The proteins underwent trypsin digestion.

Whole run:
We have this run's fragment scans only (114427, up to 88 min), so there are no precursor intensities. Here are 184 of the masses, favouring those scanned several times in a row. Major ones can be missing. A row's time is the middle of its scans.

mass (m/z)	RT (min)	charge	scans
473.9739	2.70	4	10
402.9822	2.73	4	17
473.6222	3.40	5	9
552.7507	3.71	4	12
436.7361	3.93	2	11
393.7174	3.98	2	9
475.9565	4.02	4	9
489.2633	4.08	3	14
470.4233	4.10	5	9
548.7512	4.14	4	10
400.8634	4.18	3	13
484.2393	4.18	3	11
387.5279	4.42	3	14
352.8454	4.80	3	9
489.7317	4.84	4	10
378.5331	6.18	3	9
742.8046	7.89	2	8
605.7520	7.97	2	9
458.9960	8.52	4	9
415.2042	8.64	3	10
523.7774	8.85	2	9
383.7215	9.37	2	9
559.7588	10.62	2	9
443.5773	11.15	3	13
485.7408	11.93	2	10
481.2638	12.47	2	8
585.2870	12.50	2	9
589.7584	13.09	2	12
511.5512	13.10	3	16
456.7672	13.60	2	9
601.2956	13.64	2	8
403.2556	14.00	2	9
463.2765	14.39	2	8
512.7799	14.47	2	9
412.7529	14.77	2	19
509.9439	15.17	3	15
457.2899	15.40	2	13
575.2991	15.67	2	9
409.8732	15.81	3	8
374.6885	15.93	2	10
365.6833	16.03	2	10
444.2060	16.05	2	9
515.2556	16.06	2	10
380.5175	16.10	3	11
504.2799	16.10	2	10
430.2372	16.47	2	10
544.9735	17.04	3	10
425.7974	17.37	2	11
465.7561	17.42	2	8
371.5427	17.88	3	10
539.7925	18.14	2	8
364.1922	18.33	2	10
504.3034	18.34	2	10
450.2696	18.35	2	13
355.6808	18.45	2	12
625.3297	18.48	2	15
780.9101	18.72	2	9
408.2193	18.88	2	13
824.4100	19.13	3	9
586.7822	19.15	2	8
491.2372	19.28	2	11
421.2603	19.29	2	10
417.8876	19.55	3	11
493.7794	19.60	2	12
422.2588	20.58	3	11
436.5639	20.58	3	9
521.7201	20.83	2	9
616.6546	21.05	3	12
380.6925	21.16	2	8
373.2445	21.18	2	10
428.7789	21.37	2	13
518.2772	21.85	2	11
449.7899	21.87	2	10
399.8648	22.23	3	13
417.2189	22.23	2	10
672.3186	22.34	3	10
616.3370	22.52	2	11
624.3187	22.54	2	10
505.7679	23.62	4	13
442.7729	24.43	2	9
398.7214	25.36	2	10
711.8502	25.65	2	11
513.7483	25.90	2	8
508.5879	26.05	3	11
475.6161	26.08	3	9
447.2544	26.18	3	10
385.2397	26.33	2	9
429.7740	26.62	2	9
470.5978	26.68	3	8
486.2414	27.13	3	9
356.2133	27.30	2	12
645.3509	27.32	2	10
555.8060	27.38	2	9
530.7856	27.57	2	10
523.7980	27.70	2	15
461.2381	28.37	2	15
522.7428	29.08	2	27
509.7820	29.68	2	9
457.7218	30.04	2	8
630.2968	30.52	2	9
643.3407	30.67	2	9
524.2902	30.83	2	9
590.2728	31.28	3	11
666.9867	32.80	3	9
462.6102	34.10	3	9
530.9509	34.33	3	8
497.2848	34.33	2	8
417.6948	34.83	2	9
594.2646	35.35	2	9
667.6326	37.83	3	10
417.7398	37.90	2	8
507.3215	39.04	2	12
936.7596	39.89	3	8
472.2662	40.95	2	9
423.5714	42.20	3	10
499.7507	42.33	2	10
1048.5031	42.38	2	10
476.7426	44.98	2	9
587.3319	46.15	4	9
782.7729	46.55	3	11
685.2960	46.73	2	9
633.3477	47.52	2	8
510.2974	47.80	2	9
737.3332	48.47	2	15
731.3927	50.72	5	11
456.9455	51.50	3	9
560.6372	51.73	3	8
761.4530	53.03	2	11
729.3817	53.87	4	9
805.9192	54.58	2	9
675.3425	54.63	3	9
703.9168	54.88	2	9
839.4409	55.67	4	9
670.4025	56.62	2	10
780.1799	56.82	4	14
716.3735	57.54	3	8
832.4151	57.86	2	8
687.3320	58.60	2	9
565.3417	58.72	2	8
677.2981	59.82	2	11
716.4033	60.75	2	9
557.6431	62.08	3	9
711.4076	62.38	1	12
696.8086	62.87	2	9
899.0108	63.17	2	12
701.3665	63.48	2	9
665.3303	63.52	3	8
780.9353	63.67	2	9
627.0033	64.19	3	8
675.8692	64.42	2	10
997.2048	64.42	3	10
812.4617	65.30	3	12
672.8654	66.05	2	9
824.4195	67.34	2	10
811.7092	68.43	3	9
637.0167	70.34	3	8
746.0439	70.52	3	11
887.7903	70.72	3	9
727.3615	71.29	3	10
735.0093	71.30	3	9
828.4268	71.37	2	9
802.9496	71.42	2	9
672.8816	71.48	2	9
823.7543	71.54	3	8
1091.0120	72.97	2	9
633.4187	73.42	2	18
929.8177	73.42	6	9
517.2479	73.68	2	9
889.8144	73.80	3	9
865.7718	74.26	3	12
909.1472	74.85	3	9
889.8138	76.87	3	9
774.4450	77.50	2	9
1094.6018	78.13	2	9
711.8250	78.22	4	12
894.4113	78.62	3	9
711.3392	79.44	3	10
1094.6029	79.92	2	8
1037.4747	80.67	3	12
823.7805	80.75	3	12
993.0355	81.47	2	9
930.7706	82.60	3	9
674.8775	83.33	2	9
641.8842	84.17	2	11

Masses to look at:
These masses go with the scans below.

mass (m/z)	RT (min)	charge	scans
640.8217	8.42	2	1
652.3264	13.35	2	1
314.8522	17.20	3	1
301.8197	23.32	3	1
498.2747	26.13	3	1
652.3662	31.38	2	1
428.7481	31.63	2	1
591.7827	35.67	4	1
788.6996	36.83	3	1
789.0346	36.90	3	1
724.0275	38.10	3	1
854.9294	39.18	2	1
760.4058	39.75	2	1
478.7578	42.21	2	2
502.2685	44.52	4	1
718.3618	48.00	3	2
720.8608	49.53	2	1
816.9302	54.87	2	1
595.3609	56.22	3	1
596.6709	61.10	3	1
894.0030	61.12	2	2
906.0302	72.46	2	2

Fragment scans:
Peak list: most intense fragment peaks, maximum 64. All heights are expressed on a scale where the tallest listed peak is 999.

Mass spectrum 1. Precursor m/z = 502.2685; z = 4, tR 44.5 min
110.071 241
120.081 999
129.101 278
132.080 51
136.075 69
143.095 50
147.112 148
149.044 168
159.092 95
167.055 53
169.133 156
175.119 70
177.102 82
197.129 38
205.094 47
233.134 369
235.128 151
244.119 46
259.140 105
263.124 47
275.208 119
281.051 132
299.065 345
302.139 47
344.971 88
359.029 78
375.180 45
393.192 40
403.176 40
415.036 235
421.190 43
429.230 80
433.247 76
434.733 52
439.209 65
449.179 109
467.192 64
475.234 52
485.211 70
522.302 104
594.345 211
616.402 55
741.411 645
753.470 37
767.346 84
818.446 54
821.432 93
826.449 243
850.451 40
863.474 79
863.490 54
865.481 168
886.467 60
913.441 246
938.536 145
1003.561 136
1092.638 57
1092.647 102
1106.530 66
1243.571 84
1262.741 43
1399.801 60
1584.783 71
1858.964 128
Explained peaks:
110.071 imm. H
120.081 imm. F
129.101 y1-H2O
147.112 y1
159.092 imm. W
177.102 a2
205.094 b2
275.208 y2
433.247 y7-NH3++
616.402 y5
753.470 y6
865.481 y7-NH3
1092.638 y9
1106.530 b10-H2O
1262.741 y11
1399.801 y12
1858.964 y16
Candidate: FGWDTHGLPIEHIIDKK
Assignment confidence: confident

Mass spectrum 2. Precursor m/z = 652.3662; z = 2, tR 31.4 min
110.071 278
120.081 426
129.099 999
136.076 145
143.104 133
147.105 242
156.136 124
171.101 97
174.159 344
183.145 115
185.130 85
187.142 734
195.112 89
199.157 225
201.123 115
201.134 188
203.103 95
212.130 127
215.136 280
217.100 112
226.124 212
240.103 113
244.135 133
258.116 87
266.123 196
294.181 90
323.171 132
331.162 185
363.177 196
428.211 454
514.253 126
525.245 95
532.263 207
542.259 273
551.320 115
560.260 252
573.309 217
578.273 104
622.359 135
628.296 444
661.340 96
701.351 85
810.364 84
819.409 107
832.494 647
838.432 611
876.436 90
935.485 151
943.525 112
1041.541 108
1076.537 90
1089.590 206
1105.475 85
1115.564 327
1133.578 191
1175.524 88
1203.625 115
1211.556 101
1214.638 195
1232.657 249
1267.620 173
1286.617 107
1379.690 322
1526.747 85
Explained peaks:
136.076 imm. Y
187.142 a2
215.136 b2
551.320 y4
622.359 y5
832.494 y7
943.525 y8-NH3
1089.590 y9
Candidate: TIEQPLAYQLK
Assignment confidence: likely

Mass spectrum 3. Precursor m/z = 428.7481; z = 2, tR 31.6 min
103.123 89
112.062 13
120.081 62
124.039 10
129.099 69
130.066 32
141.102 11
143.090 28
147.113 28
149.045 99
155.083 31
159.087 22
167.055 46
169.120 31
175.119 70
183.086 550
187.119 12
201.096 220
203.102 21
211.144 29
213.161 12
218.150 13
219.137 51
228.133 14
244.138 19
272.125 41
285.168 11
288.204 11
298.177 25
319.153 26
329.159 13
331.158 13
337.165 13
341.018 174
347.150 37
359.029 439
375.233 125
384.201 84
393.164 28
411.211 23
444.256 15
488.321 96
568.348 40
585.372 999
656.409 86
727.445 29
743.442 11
Explained peaks:
175.119 y1
272.125 b3
288.204 y2
298.177 PIS internal
375.233 y3
488.321 y4
568.348 y5-NH3
585.372 y5
656.409 y6
727.445 y7
Candidate: [Acetyl]-SAAPISLR
Assignment confidence: confident

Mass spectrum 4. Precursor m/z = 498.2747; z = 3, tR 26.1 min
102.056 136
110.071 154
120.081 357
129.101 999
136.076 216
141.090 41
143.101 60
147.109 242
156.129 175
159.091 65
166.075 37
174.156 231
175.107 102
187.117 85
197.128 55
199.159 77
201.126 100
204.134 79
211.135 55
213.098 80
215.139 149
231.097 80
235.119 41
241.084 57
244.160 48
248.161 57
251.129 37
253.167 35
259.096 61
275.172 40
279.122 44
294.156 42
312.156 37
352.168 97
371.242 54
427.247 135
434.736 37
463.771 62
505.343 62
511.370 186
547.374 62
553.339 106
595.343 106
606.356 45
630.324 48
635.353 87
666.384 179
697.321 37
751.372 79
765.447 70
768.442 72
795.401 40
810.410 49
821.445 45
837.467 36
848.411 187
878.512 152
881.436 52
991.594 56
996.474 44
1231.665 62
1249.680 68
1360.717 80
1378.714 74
Explained peaks:
102.056 imm. E
120.081 imm. F
129.101 y1-H2O
204.134 y2
215.139 a2
275.172 y3
606.356 y6
878.512 y9
991.594 y10
1231.665 y12-H2O
1249.680 y12
1360.717 y13-H2O
1378.714 y13
Candidate: IEEELGSKAIFAGK with an M+1 precursor
Assignment confidence: probable

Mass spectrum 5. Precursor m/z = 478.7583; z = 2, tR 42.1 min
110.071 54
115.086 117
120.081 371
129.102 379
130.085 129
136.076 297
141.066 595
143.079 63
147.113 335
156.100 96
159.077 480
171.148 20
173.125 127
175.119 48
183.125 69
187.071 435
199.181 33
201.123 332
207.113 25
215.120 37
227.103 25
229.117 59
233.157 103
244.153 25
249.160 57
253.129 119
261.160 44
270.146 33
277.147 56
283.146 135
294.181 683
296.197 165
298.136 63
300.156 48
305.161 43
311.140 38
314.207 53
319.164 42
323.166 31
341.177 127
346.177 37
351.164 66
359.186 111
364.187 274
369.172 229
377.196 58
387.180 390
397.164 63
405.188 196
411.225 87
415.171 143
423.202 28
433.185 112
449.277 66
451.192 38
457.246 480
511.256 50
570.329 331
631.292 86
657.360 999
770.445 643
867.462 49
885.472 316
Explained peaks:
120.081 imm. F
129.102 y1-H2O
130.085 y1-NH3
136.076 imm. Y
147.113 y1
159.077 a2
187.071 b2
201.123 LS internal
229.117 DL internal
283.146 YF-CO internal
294.181 y2
296.197 LSL-H2O internal
300.156 b3
311.140 YF internal
314.207 LSL internal
346.177 SLY-H2O internal
364.187 SLY internal
457.246 y3
511.256 SLYF internal
570.329 y4
657.360 y5
770.445 y6
867.462 y7-H2O
885.472 y7
Candidate: ADLSLYFK
Assignment confidence: confident

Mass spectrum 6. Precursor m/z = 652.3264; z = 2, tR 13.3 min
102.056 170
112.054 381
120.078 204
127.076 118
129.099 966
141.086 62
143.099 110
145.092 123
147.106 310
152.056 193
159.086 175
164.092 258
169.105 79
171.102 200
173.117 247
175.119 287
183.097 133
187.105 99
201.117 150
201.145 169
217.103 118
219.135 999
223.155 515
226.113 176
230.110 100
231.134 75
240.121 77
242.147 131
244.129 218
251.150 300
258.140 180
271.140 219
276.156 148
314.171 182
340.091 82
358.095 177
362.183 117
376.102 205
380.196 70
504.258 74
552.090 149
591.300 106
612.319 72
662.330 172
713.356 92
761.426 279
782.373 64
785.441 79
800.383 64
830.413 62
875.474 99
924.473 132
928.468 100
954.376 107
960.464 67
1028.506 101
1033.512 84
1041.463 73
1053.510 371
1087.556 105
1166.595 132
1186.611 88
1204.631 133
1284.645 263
Explained peaks:
102.056 imm. E
223.155 a2
251.150 b2
258.140 y2-H2O
276.156 y2
362.183 b3-H2O
380.196 b3
504.258 y4
591.300 y5
662.330 y6
713.356 b6
782.373 b7-H2O
800.383 b7
924.473 y8
1028.506 b9
1053.510 y9
1166.595 y10
Candidate: HIEYVASLDEK
Assignment confidence: probable

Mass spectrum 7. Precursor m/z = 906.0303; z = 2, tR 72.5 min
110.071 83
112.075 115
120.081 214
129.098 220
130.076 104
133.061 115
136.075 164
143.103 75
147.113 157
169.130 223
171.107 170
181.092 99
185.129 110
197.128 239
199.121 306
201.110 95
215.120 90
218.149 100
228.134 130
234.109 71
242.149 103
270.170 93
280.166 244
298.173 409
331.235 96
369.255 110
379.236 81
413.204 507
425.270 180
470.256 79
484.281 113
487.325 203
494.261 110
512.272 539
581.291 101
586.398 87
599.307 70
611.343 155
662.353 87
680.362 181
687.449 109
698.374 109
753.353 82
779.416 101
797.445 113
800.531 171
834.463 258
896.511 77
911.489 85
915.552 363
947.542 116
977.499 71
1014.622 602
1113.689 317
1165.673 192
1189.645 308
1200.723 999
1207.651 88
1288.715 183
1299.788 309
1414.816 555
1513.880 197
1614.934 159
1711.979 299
Explained peaks:
147.113 y1
185.129 LA internal
197.128 b2
218.149 y2
280.166 b3-H2O
298.173 b3
331.235 y3
379.236 b4-H2O
413.204 PTVD internal
484.281 a5
487.325 y4
494.261 b5-H2O
512.272 b5
586.398 y5
599.307 PTVDVS internal
611.343 b6
680.362 b7-H2O
687.449 y6
698.374 b7
797.445 b8
800.531 y7
896.511 b9
915.552 y8
1014.622 y9
1113.689 y10
1200.723 y11
1207.651 b12-H2O
1299.788 y12
1414.816 y13
1513.880 y14
1614.934 y15
1711.979 y16
Candidate: VPTVDVSVVDLTVK[Formyl]LAK
Assignment confidence: probable

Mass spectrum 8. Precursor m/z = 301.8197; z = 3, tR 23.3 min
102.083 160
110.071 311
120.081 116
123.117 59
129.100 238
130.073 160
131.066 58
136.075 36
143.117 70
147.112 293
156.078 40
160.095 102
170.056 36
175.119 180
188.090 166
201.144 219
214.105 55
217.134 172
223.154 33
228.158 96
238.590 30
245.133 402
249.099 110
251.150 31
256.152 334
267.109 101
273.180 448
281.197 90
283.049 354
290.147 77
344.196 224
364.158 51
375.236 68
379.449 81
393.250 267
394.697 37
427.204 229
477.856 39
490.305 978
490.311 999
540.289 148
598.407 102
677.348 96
Explained peaks:
110.071 imm. H
175.119 y1
214.105 y3++
290.147 y2
364.158 b3
394.697 y6-H2O++
427.204 y3
540.289 y4
677.348 y5
Candidate: PEHIHDR
Assignment confidence: probable

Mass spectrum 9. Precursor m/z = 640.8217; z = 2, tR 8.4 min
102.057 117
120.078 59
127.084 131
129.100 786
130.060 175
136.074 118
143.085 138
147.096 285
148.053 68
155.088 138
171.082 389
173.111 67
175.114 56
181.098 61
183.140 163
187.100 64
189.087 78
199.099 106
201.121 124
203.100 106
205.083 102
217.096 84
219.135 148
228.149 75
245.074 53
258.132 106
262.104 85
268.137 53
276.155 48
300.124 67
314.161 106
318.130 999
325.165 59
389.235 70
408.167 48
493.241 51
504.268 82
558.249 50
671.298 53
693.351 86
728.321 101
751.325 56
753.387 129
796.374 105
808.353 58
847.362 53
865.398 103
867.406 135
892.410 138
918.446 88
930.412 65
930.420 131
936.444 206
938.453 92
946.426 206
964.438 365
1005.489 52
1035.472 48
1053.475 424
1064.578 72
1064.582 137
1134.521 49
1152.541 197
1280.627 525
Explained peaks:
102.057 imm. E
136.074 imm. Y
276.155 y2
389.235 y3
504.268 y4
796.374 y6
867.406 y7
892.410 b8
938.453 y8
1005.489 b9
1035.472 y9-H2O
1053.475 y9
1134.521 b10
1152.541 y10
Candidate: KVDAAYEDLEK
Assignment confidence: confident

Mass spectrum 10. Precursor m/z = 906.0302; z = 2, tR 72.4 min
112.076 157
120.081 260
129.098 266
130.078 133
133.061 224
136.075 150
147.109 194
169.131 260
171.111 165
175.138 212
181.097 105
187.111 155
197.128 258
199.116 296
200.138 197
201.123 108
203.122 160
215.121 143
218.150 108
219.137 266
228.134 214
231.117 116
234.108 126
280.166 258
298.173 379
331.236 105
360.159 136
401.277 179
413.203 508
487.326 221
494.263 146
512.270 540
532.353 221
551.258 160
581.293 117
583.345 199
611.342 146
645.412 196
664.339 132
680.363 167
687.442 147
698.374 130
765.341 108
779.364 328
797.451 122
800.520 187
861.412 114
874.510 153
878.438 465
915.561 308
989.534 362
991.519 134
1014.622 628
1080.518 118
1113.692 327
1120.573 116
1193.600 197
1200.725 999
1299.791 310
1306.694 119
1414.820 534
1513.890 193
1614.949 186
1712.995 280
The same precursor as scan 7 and at about the same time. Recurring here: that scan's y8, y9, y10, y11, y12, y13, y14 and y15.
Explained peaks:
169.131 a2
197.128 b2
201.123 y2-NH3
218.150 y2
280.166 b3-H2O
298.173 b3
331.236 y3
413.203 PTVD internal
487.326 y4
494.263 b5-H2O
512.270 b5
583.345 a6
611.342 b6
680.363 b7-H2O
687.442 y6
698.374 b7
797.451 b8
800.520 y7
915.561 y8
1014.622 y9
1113.692 y10
1200.725 y11
1299.791 y12
1414.820 y13
1513.890 y14
1614.949 y15
Candidate: VPTVDVSVVDLTVK[Formyl]LAK
Assignment confidence: probable

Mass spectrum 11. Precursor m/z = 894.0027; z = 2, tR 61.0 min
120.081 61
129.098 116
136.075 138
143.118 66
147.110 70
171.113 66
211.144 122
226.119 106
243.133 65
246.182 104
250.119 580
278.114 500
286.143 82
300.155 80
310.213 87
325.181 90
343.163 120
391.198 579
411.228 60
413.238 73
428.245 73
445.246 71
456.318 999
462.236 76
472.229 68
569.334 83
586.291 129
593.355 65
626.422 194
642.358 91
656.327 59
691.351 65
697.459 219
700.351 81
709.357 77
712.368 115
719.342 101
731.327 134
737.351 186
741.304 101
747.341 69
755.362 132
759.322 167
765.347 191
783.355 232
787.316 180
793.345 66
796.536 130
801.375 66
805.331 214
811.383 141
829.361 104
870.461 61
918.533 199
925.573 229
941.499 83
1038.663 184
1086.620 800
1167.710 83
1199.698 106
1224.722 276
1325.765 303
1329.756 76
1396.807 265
Explained peaks:
136.075 imm. Y
143.118 VA-CO internal
171.113 VA internal
211.144 IP internal
243.133 EI internal
246.182 y2
250.119 a2
278.114 b2
300.155 GEI internal
310.213 PLV internal
391.198 b3
413.238 IEVA internal
456.318 y4
462.236 b4
626.422 y6
697.459 y7
796.536 y8
925.573 y9
1038.663 y10
1167.710 y11
1224.722 y12
1325.765 y13
1396.807 y14
Candidate: NYLATGEIEVAGIPLVK
Assignment confidence: confident

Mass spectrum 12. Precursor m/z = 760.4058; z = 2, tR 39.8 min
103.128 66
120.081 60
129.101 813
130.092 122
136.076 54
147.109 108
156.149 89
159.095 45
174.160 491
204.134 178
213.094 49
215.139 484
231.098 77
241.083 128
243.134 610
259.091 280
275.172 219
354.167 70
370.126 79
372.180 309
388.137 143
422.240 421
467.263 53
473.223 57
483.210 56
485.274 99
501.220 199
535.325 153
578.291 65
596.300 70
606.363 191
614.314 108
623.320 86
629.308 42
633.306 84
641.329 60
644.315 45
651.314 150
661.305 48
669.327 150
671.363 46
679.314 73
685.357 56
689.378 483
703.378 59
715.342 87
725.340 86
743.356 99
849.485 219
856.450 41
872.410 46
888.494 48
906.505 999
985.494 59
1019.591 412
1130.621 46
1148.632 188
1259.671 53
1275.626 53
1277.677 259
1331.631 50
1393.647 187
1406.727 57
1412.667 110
Explained peaks:
120.081 imm. F
129.101 y1-H2O
204.134 y2
215.139 a2
231.098 EE-CO internal
241.083 EE-H2O internal
243.134 b2
259.091 EE internal
275.172 y3
354.167 b3-H2O
370.126 EEE-H2O internal
372.180 b3
388.137 EEE internal
422.240 y4
473.223 a4
483.210 b4-H2O
501.220 b4
535.325 y5
596.300 b5-H2O
606.363 y6
623.320 b11++
849.485 y8
888.494 y9-H2O
906.505 y9
985.494 b9
1019.591 y10
1130.621 y11-H2O
1148.632 y11
1259.671 y12-H2O
1277.677 y12
1406.727 y13
Candidate: IEEELGSK[Formyl]AIFAGK
Assignment confidence: likely
Close rivals: IEEELGS[Formyl]KAIFAGK - unlikely

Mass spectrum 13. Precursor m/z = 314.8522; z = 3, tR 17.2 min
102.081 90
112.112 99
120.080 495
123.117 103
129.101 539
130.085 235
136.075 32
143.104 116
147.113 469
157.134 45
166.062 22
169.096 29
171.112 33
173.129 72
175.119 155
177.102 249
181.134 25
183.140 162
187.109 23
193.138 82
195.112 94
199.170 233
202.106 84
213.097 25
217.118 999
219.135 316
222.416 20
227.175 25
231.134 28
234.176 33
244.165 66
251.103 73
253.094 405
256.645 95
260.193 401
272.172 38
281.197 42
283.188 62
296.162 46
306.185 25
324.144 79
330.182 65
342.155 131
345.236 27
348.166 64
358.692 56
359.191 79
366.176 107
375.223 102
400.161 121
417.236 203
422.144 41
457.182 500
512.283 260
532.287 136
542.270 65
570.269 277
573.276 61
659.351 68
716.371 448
Explained peaks:
120.080 imm. F
129.101 y1-H2O
130.085 y1-NH3
147.113 y1
227.175 b2
256.645 y4++
260.193 y2
330.182 y5++
342.155 GFH internal
358.692 y6++
366.176 HDI internal
375.223 y3
400.161 FHD internal
457.182 GFHD internal
512.283 y4
659.351 y5
716.371 y6
Candidate: IIGFHDIK
Assignment confidence: confident

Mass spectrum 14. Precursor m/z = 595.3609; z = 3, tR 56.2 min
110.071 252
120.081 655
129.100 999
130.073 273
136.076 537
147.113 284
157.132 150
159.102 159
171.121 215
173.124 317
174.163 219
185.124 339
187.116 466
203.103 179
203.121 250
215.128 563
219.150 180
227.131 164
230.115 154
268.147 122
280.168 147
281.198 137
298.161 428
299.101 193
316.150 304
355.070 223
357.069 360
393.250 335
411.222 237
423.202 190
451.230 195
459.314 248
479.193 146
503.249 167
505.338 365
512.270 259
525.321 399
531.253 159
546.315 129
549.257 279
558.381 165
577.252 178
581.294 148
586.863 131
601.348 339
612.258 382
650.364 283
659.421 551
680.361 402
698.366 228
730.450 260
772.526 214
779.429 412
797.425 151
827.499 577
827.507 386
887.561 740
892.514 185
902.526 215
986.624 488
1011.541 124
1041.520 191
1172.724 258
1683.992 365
Explained peaks:
147.113 y1
280.168 b3-H2O
316.150 TVD internal
512.270 b5
586.863 y11++
680.361 b7-H2O
698.366 b7
772.526 y7
779.429 b8-H2O
797.425 b8
887.561 y8
986.624 y9
1011.541 b10
1172.724 y11
1683.992 y16
Candidate: VPTVDVSVVDLTVKLAK with an M+1 precursor
Assignment confidence: confident

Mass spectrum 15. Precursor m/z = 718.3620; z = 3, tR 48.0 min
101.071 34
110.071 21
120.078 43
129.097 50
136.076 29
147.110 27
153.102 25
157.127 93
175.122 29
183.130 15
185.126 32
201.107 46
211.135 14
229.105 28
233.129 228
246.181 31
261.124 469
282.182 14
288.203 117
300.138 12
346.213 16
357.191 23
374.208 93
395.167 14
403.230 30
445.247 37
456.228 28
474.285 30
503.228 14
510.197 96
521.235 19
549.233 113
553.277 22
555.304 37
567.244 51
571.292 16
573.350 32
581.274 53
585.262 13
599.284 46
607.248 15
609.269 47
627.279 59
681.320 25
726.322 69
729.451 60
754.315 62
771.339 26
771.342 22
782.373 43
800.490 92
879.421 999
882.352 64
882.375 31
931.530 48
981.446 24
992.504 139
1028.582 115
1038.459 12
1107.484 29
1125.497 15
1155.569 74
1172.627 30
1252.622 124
Explained peaks:
101.071 imm. Q
110.071 imm. H
120.078 imm. F
147.110 y1
246.181 y2
395.167 b4
510.197 b5
607.248 b6
726.322 a7
729.451 y7
754.315 b7
800.490 y8
882.375 b8
931.530 y9
981.446 b9
1028.582 y10
1038.459 b10
1107.484 b11-H2O
1125.497 b11
1172.627 y12
Candidate: ADAHDPFQVGSPMAGVVVEVK
Assignment confidence: confident

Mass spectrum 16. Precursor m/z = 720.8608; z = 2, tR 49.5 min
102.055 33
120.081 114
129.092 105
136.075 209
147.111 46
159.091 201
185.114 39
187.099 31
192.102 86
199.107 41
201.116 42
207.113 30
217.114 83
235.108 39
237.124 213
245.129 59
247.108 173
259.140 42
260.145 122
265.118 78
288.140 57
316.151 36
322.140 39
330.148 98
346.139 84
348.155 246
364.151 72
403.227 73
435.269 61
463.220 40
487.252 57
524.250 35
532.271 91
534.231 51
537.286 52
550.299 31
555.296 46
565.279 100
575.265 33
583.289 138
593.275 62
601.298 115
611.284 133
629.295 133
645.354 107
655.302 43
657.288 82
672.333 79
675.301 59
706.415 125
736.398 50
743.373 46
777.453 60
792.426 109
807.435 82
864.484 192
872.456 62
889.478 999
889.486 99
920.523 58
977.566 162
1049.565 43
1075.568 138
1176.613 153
Explained peaks:
102.055 imm. E
120.081 imm. F
136.075 imm. Y
147.111 y1
159.091 imm. W
237.124 a2
245.129 PF internal
247.108 b2-H2O
265.118 b2
348.155 b3-H2O
403.227 y4
487.252 PFIE internal
532.271 y5
534.231 b4-H2O
601.298 PFIEN internal
645.354 y6
672.333 PFIENA internal
792.426 y7
872.456 y8-NH3
889.478 y8
1075.568 y9
1176.613 y10
Candidate: YTTWPFIENAAK
Assignment confidence: confident
Looks chimeric with: TYGAELASVDFLR [z=2] - b3 322.140, y3 435.269, y4 550.299, y6 736.398, y7 807.435, y8 920.523, y9 1049.565

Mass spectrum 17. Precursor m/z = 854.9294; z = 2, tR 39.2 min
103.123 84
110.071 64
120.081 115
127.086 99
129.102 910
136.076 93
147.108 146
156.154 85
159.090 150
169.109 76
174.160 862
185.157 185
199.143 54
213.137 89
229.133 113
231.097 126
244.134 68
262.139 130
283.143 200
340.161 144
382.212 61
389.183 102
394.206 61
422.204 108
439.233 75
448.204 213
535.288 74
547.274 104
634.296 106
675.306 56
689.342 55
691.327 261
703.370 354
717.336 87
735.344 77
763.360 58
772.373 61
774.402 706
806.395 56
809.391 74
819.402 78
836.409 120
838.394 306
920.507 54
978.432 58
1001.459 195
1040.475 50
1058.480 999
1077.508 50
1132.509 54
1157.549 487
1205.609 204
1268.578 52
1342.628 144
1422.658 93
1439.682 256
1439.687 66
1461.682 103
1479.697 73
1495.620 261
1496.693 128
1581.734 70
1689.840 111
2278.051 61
Explained peaks:
120.081 imm. F
129.102 y1-H2O
136.076 imm. Y
262.139 y2
283.143 PGQ internal
340.161 GPGQ internal
439.233 PGQVG internal
448.204 y4
535.288 b6-NH3
547.274 y5
691.327 y7
838.394 y8
1001.459 y9
1040.475 y10-H2O
1058.480 y10
1157.549 y11
1268.578 y12-NH3
1342.628 y13
1422.658 y14-NH3
1439.682 y14
1496.693 y15
Candidate: VLGPGQVGYFGSVGEDK
Assignment confidence: confident

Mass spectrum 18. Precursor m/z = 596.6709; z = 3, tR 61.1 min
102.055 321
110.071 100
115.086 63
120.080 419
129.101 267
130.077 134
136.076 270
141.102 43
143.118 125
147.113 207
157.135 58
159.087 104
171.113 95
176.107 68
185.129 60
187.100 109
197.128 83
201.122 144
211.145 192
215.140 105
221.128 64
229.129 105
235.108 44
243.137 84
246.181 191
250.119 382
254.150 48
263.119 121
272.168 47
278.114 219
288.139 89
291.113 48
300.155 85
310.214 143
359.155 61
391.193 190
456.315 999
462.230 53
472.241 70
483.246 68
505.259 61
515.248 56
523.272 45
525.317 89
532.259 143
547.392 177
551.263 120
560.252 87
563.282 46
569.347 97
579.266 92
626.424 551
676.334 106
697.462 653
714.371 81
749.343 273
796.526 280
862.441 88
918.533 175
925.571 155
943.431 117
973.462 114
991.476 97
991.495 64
Explained peaks:
102.055 imm. E
129.101 y1-H2O
136.076 imm. Y
143.118 VA-CO internal
147.113 y1
157.135 LA-CO internal
171.113 VA internal
185.129 LA internal
211.145 IP internal
246.181 y2
250.119 a2
278.114 b2
300.155 GEI internal
310.214 PLV internal
359.155 ATGE internal
391.193 b3
456.315 y4
462.230 b4
563.282 b5
626.424 y6
697.462 y7
749.343 b7
796.526 y8
862.441 b8
925.571 y9
973.462 b9-H2O
991.476 b9
Candidate: NYLATGEIEVAGIPLVK with an M+1 precursor
Assignment confidence: confident

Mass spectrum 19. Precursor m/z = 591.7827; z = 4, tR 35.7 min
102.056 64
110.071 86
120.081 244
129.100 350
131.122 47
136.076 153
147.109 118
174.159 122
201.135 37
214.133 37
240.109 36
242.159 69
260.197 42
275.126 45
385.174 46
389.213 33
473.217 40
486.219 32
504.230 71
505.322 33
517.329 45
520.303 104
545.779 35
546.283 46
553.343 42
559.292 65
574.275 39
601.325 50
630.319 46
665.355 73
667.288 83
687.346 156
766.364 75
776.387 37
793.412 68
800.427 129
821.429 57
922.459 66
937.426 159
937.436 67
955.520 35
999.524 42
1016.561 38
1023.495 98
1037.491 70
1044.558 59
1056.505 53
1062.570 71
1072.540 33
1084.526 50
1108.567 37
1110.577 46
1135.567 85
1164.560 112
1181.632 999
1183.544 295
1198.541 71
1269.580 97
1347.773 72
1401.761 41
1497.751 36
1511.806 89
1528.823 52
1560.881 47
Explained peaks:
102.056 imm. E
110.071 imm. H
120.081 imm. F
136.076 imm. Y
260.197 y2
275.126 b2
385.174 b3-H2O
486.219 b4-H2O
504.230 b4
574.275 y10-H2O++
665.355 y5
667.288 b5
766.364 b6
776.387 y6-NH3
793.412 y6
922.459 y7
937.426 b8
1023.495 y8
1198.541 b10
1269.580 b11
Candidate: HHQTYVNGFNAATEQFEELK with an M+1 precursor
Assignment confidence: confident

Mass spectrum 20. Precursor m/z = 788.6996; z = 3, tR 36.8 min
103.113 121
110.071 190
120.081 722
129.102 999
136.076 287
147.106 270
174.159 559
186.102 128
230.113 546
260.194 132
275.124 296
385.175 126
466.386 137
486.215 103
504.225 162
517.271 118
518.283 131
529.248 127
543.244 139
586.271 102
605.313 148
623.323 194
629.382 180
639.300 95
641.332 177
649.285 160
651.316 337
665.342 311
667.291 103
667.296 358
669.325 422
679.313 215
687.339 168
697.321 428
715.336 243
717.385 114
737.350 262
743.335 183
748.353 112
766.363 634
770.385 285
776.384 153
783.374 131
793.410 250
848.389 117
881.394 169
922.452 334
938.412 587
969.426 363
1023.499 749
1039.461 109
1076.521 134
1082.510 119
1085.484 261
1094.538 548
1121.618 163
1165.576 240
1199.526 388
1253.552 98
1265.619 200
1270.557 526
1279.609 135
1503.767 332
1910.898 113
Explained peaks:
110.071 imm. H
120.081 imm. F
129.102 y1-H2O
136.076 imm. Y
230.113 QT internal
260.194 y2
275.124 b2
385.175 b3-H2O
486.215 b4-H2O
504.225 b4
518.283 y4
543.244 b9++
639.300 a5
649.285 b5-H2O
665.342 y5
667.296 b5
748.353 b6-H2O
766.363 b6
776.384 y6-NH3
793.410 y6
881.394 b7
922.452 y7
938.412 b8
1023.499 y8
1076.521 y9-H2O
1085.484 b9
1094.538 y9
1165.576 y10
1199.526 b10
1270.557 b11
1279.609 y11
Candidate: HHQTYVN[Deamidated]GFNAATEQFEELK
Assignment confidence: confident

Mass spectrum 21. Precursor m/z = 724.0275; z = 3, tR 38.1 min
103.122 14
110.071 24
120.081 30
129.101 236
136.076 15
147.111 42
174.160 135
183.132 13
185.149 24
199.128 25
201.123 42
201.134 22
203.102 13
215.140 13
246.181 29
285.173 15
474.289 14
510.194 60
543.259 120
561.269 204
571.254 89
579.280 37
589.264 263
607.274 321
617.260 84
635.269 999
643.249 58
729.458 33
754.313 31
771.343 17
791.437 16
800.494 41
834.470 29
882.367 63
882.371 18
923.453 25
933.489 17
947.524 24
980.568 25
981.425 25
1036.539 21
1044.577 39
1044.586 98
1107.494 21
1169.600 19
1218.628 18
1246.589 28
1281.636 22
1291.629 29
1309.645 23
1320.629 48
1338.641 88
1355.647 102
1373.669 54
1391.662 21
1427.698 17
Explained peaks:
110.071 imm. H
120.081 imm. F
129.101 y1-H2O
147.111 y1
246.181 y2
474.289 y4
510.194 b5
729.458 y7
754.313 b7
800.494 y8
882.371 b8
947.524 y9
981.425 b9
1044.577 y10
1107.494 b11-H2O
Candidate: ADAHDPFQVGSPM[Oxidation]AGVVVEVK with an M+1 precursor
Assignment confidence: probable

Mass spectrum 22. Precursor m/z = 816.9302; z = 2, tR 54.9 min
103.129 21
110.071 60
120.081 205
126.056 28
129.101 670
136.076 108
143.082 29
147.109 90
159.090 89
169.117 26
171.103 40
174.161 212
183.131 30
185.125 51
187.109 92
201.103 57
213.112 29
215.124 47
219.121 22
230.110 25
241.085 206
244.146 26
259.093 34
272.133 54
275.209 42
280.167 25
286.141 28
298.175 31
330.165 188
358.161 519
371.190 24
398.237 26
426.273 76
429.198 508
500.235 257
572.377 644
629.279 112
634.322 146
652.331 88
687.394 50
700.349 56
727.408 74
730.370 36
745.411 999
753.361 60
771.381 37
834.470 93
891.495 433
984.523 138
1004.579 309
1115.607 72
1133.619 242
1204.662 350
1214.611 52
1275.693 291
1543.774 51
Explained peaks:
120.081 imm. F
129.101 y1-H2O
143.082 AA internal
241.085 b2-H2O
259.093 b2
275.209 y2
280.167 PSL-H2O internal
286.141 DVA internal
298.175 PSL internal
330.165 a3
358.161 b3
426.273 PSLK internal
429.198 b4
500.235 b5
572.377 y5
629.279 b6
834.470 y7
891.495 y8
1004.579 y9
1115.607 y10-H2O
1133.619 y10
1204.662 y11
1275.693 y12
Candidate: [Acetyl]-TDVAAELGFDPSLKK
Assignment confidence: confident

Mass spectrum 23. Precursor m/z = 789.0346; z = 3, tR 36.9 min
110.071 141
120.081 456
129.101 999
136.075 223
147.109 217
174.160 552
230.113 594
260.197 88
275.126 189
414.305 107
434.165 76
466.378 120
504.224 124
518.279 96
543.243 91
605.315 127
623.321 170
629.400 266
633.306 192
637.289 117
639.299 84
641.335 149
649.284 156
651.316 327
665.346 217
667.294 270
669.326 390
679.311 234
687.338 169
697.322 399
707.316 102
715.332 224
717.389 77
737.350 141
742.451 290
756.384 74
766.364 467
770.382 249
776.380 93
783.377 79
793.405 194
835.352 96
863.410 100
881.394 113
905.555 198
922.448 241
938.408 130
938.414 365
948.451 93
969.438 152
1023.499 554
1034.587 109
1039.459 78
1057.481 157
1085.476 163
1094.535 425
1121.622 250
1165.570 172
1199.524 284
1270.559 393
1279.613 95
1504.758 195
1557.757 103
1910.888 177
Explained peaks:
110.071 imm. H
120.081 imm. F
129.101 y1-H2O
136.075 imm. Y
230.113 QT internal
260.197 y2
275.126 b2
434.165 N[Deamidated]GFN internal
504.224 b4
518.279 y4
543.243 b9++
639.299 a5
649.284 b5-H2O
665.346 y5
667.294 b5
766.364 b6
776.380 y6-NH3
793.405 y6
881.394 b7
922.448 y7
938.414 b8
1023.499 y8
1057.481 a9
1085.476 b9
1094.535 y9
1165.570 y10
1199.524 b10
1270.559 b11
1279.613 y11
Candidate: HHQTYVN[Deamidated]GFNAATEQFEELK with an M+1 precursor
Assignment confidence: probable

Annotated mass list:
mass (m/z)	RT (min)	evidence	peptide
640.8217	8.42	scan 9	KVDAAYEDLEK
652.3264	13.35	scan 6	HIEYVASLDEK
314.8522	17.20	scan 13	IIGFHDIK
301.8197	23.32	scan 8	PEHIHDR
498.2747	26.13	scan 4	IEEELGSKAIFAGK with an M+1 precursor
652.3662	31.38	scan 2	TIEQPLAYQLK (uncertain)
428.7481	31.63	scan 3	[Acetyl]-SAAPISLR
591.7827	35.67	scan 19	HHQTYVNGFNAATEQFEELK with an M+1 precursor
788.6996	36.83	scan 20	HHQTYVN[Deamidated]GFNAATEQFEELK
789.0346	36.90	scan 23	HHQTYVN[Deamidated]GFNAATEQFEELK with an M+1 precursor
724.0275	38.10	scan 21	ADAHDPFQVGSPM[Oxidation]AGVVVEVK with an M+1 precursor
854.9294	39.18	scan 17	VLGPGQVGYFGSVGEDK
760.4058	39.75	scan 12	IEEELGSK[Formyl]AIFAGK (site uncertain)
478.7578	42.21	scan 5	ADLSLYFK
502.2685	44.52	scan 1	FGWDTHGLPIEHIIDKK
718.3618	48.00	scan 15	ADAHDPFQVGSPMAGVVVEVK
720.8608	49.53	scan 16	YTTWPFIENAAK
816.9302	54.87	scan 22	[Acetyl]-TDVAAELGFDPSLKK
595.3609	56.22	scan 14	VPTVDVSVVDLTVKLAK with an M+1 precursor
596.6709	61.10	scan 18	NYLATGEIEVAGIPLVK with an M+1 precursor
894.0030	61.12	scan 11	NYLATGEIEVAGIPLVK
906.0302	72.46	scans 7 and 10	VPTVDVSVVDLTVK[Formyl]LAK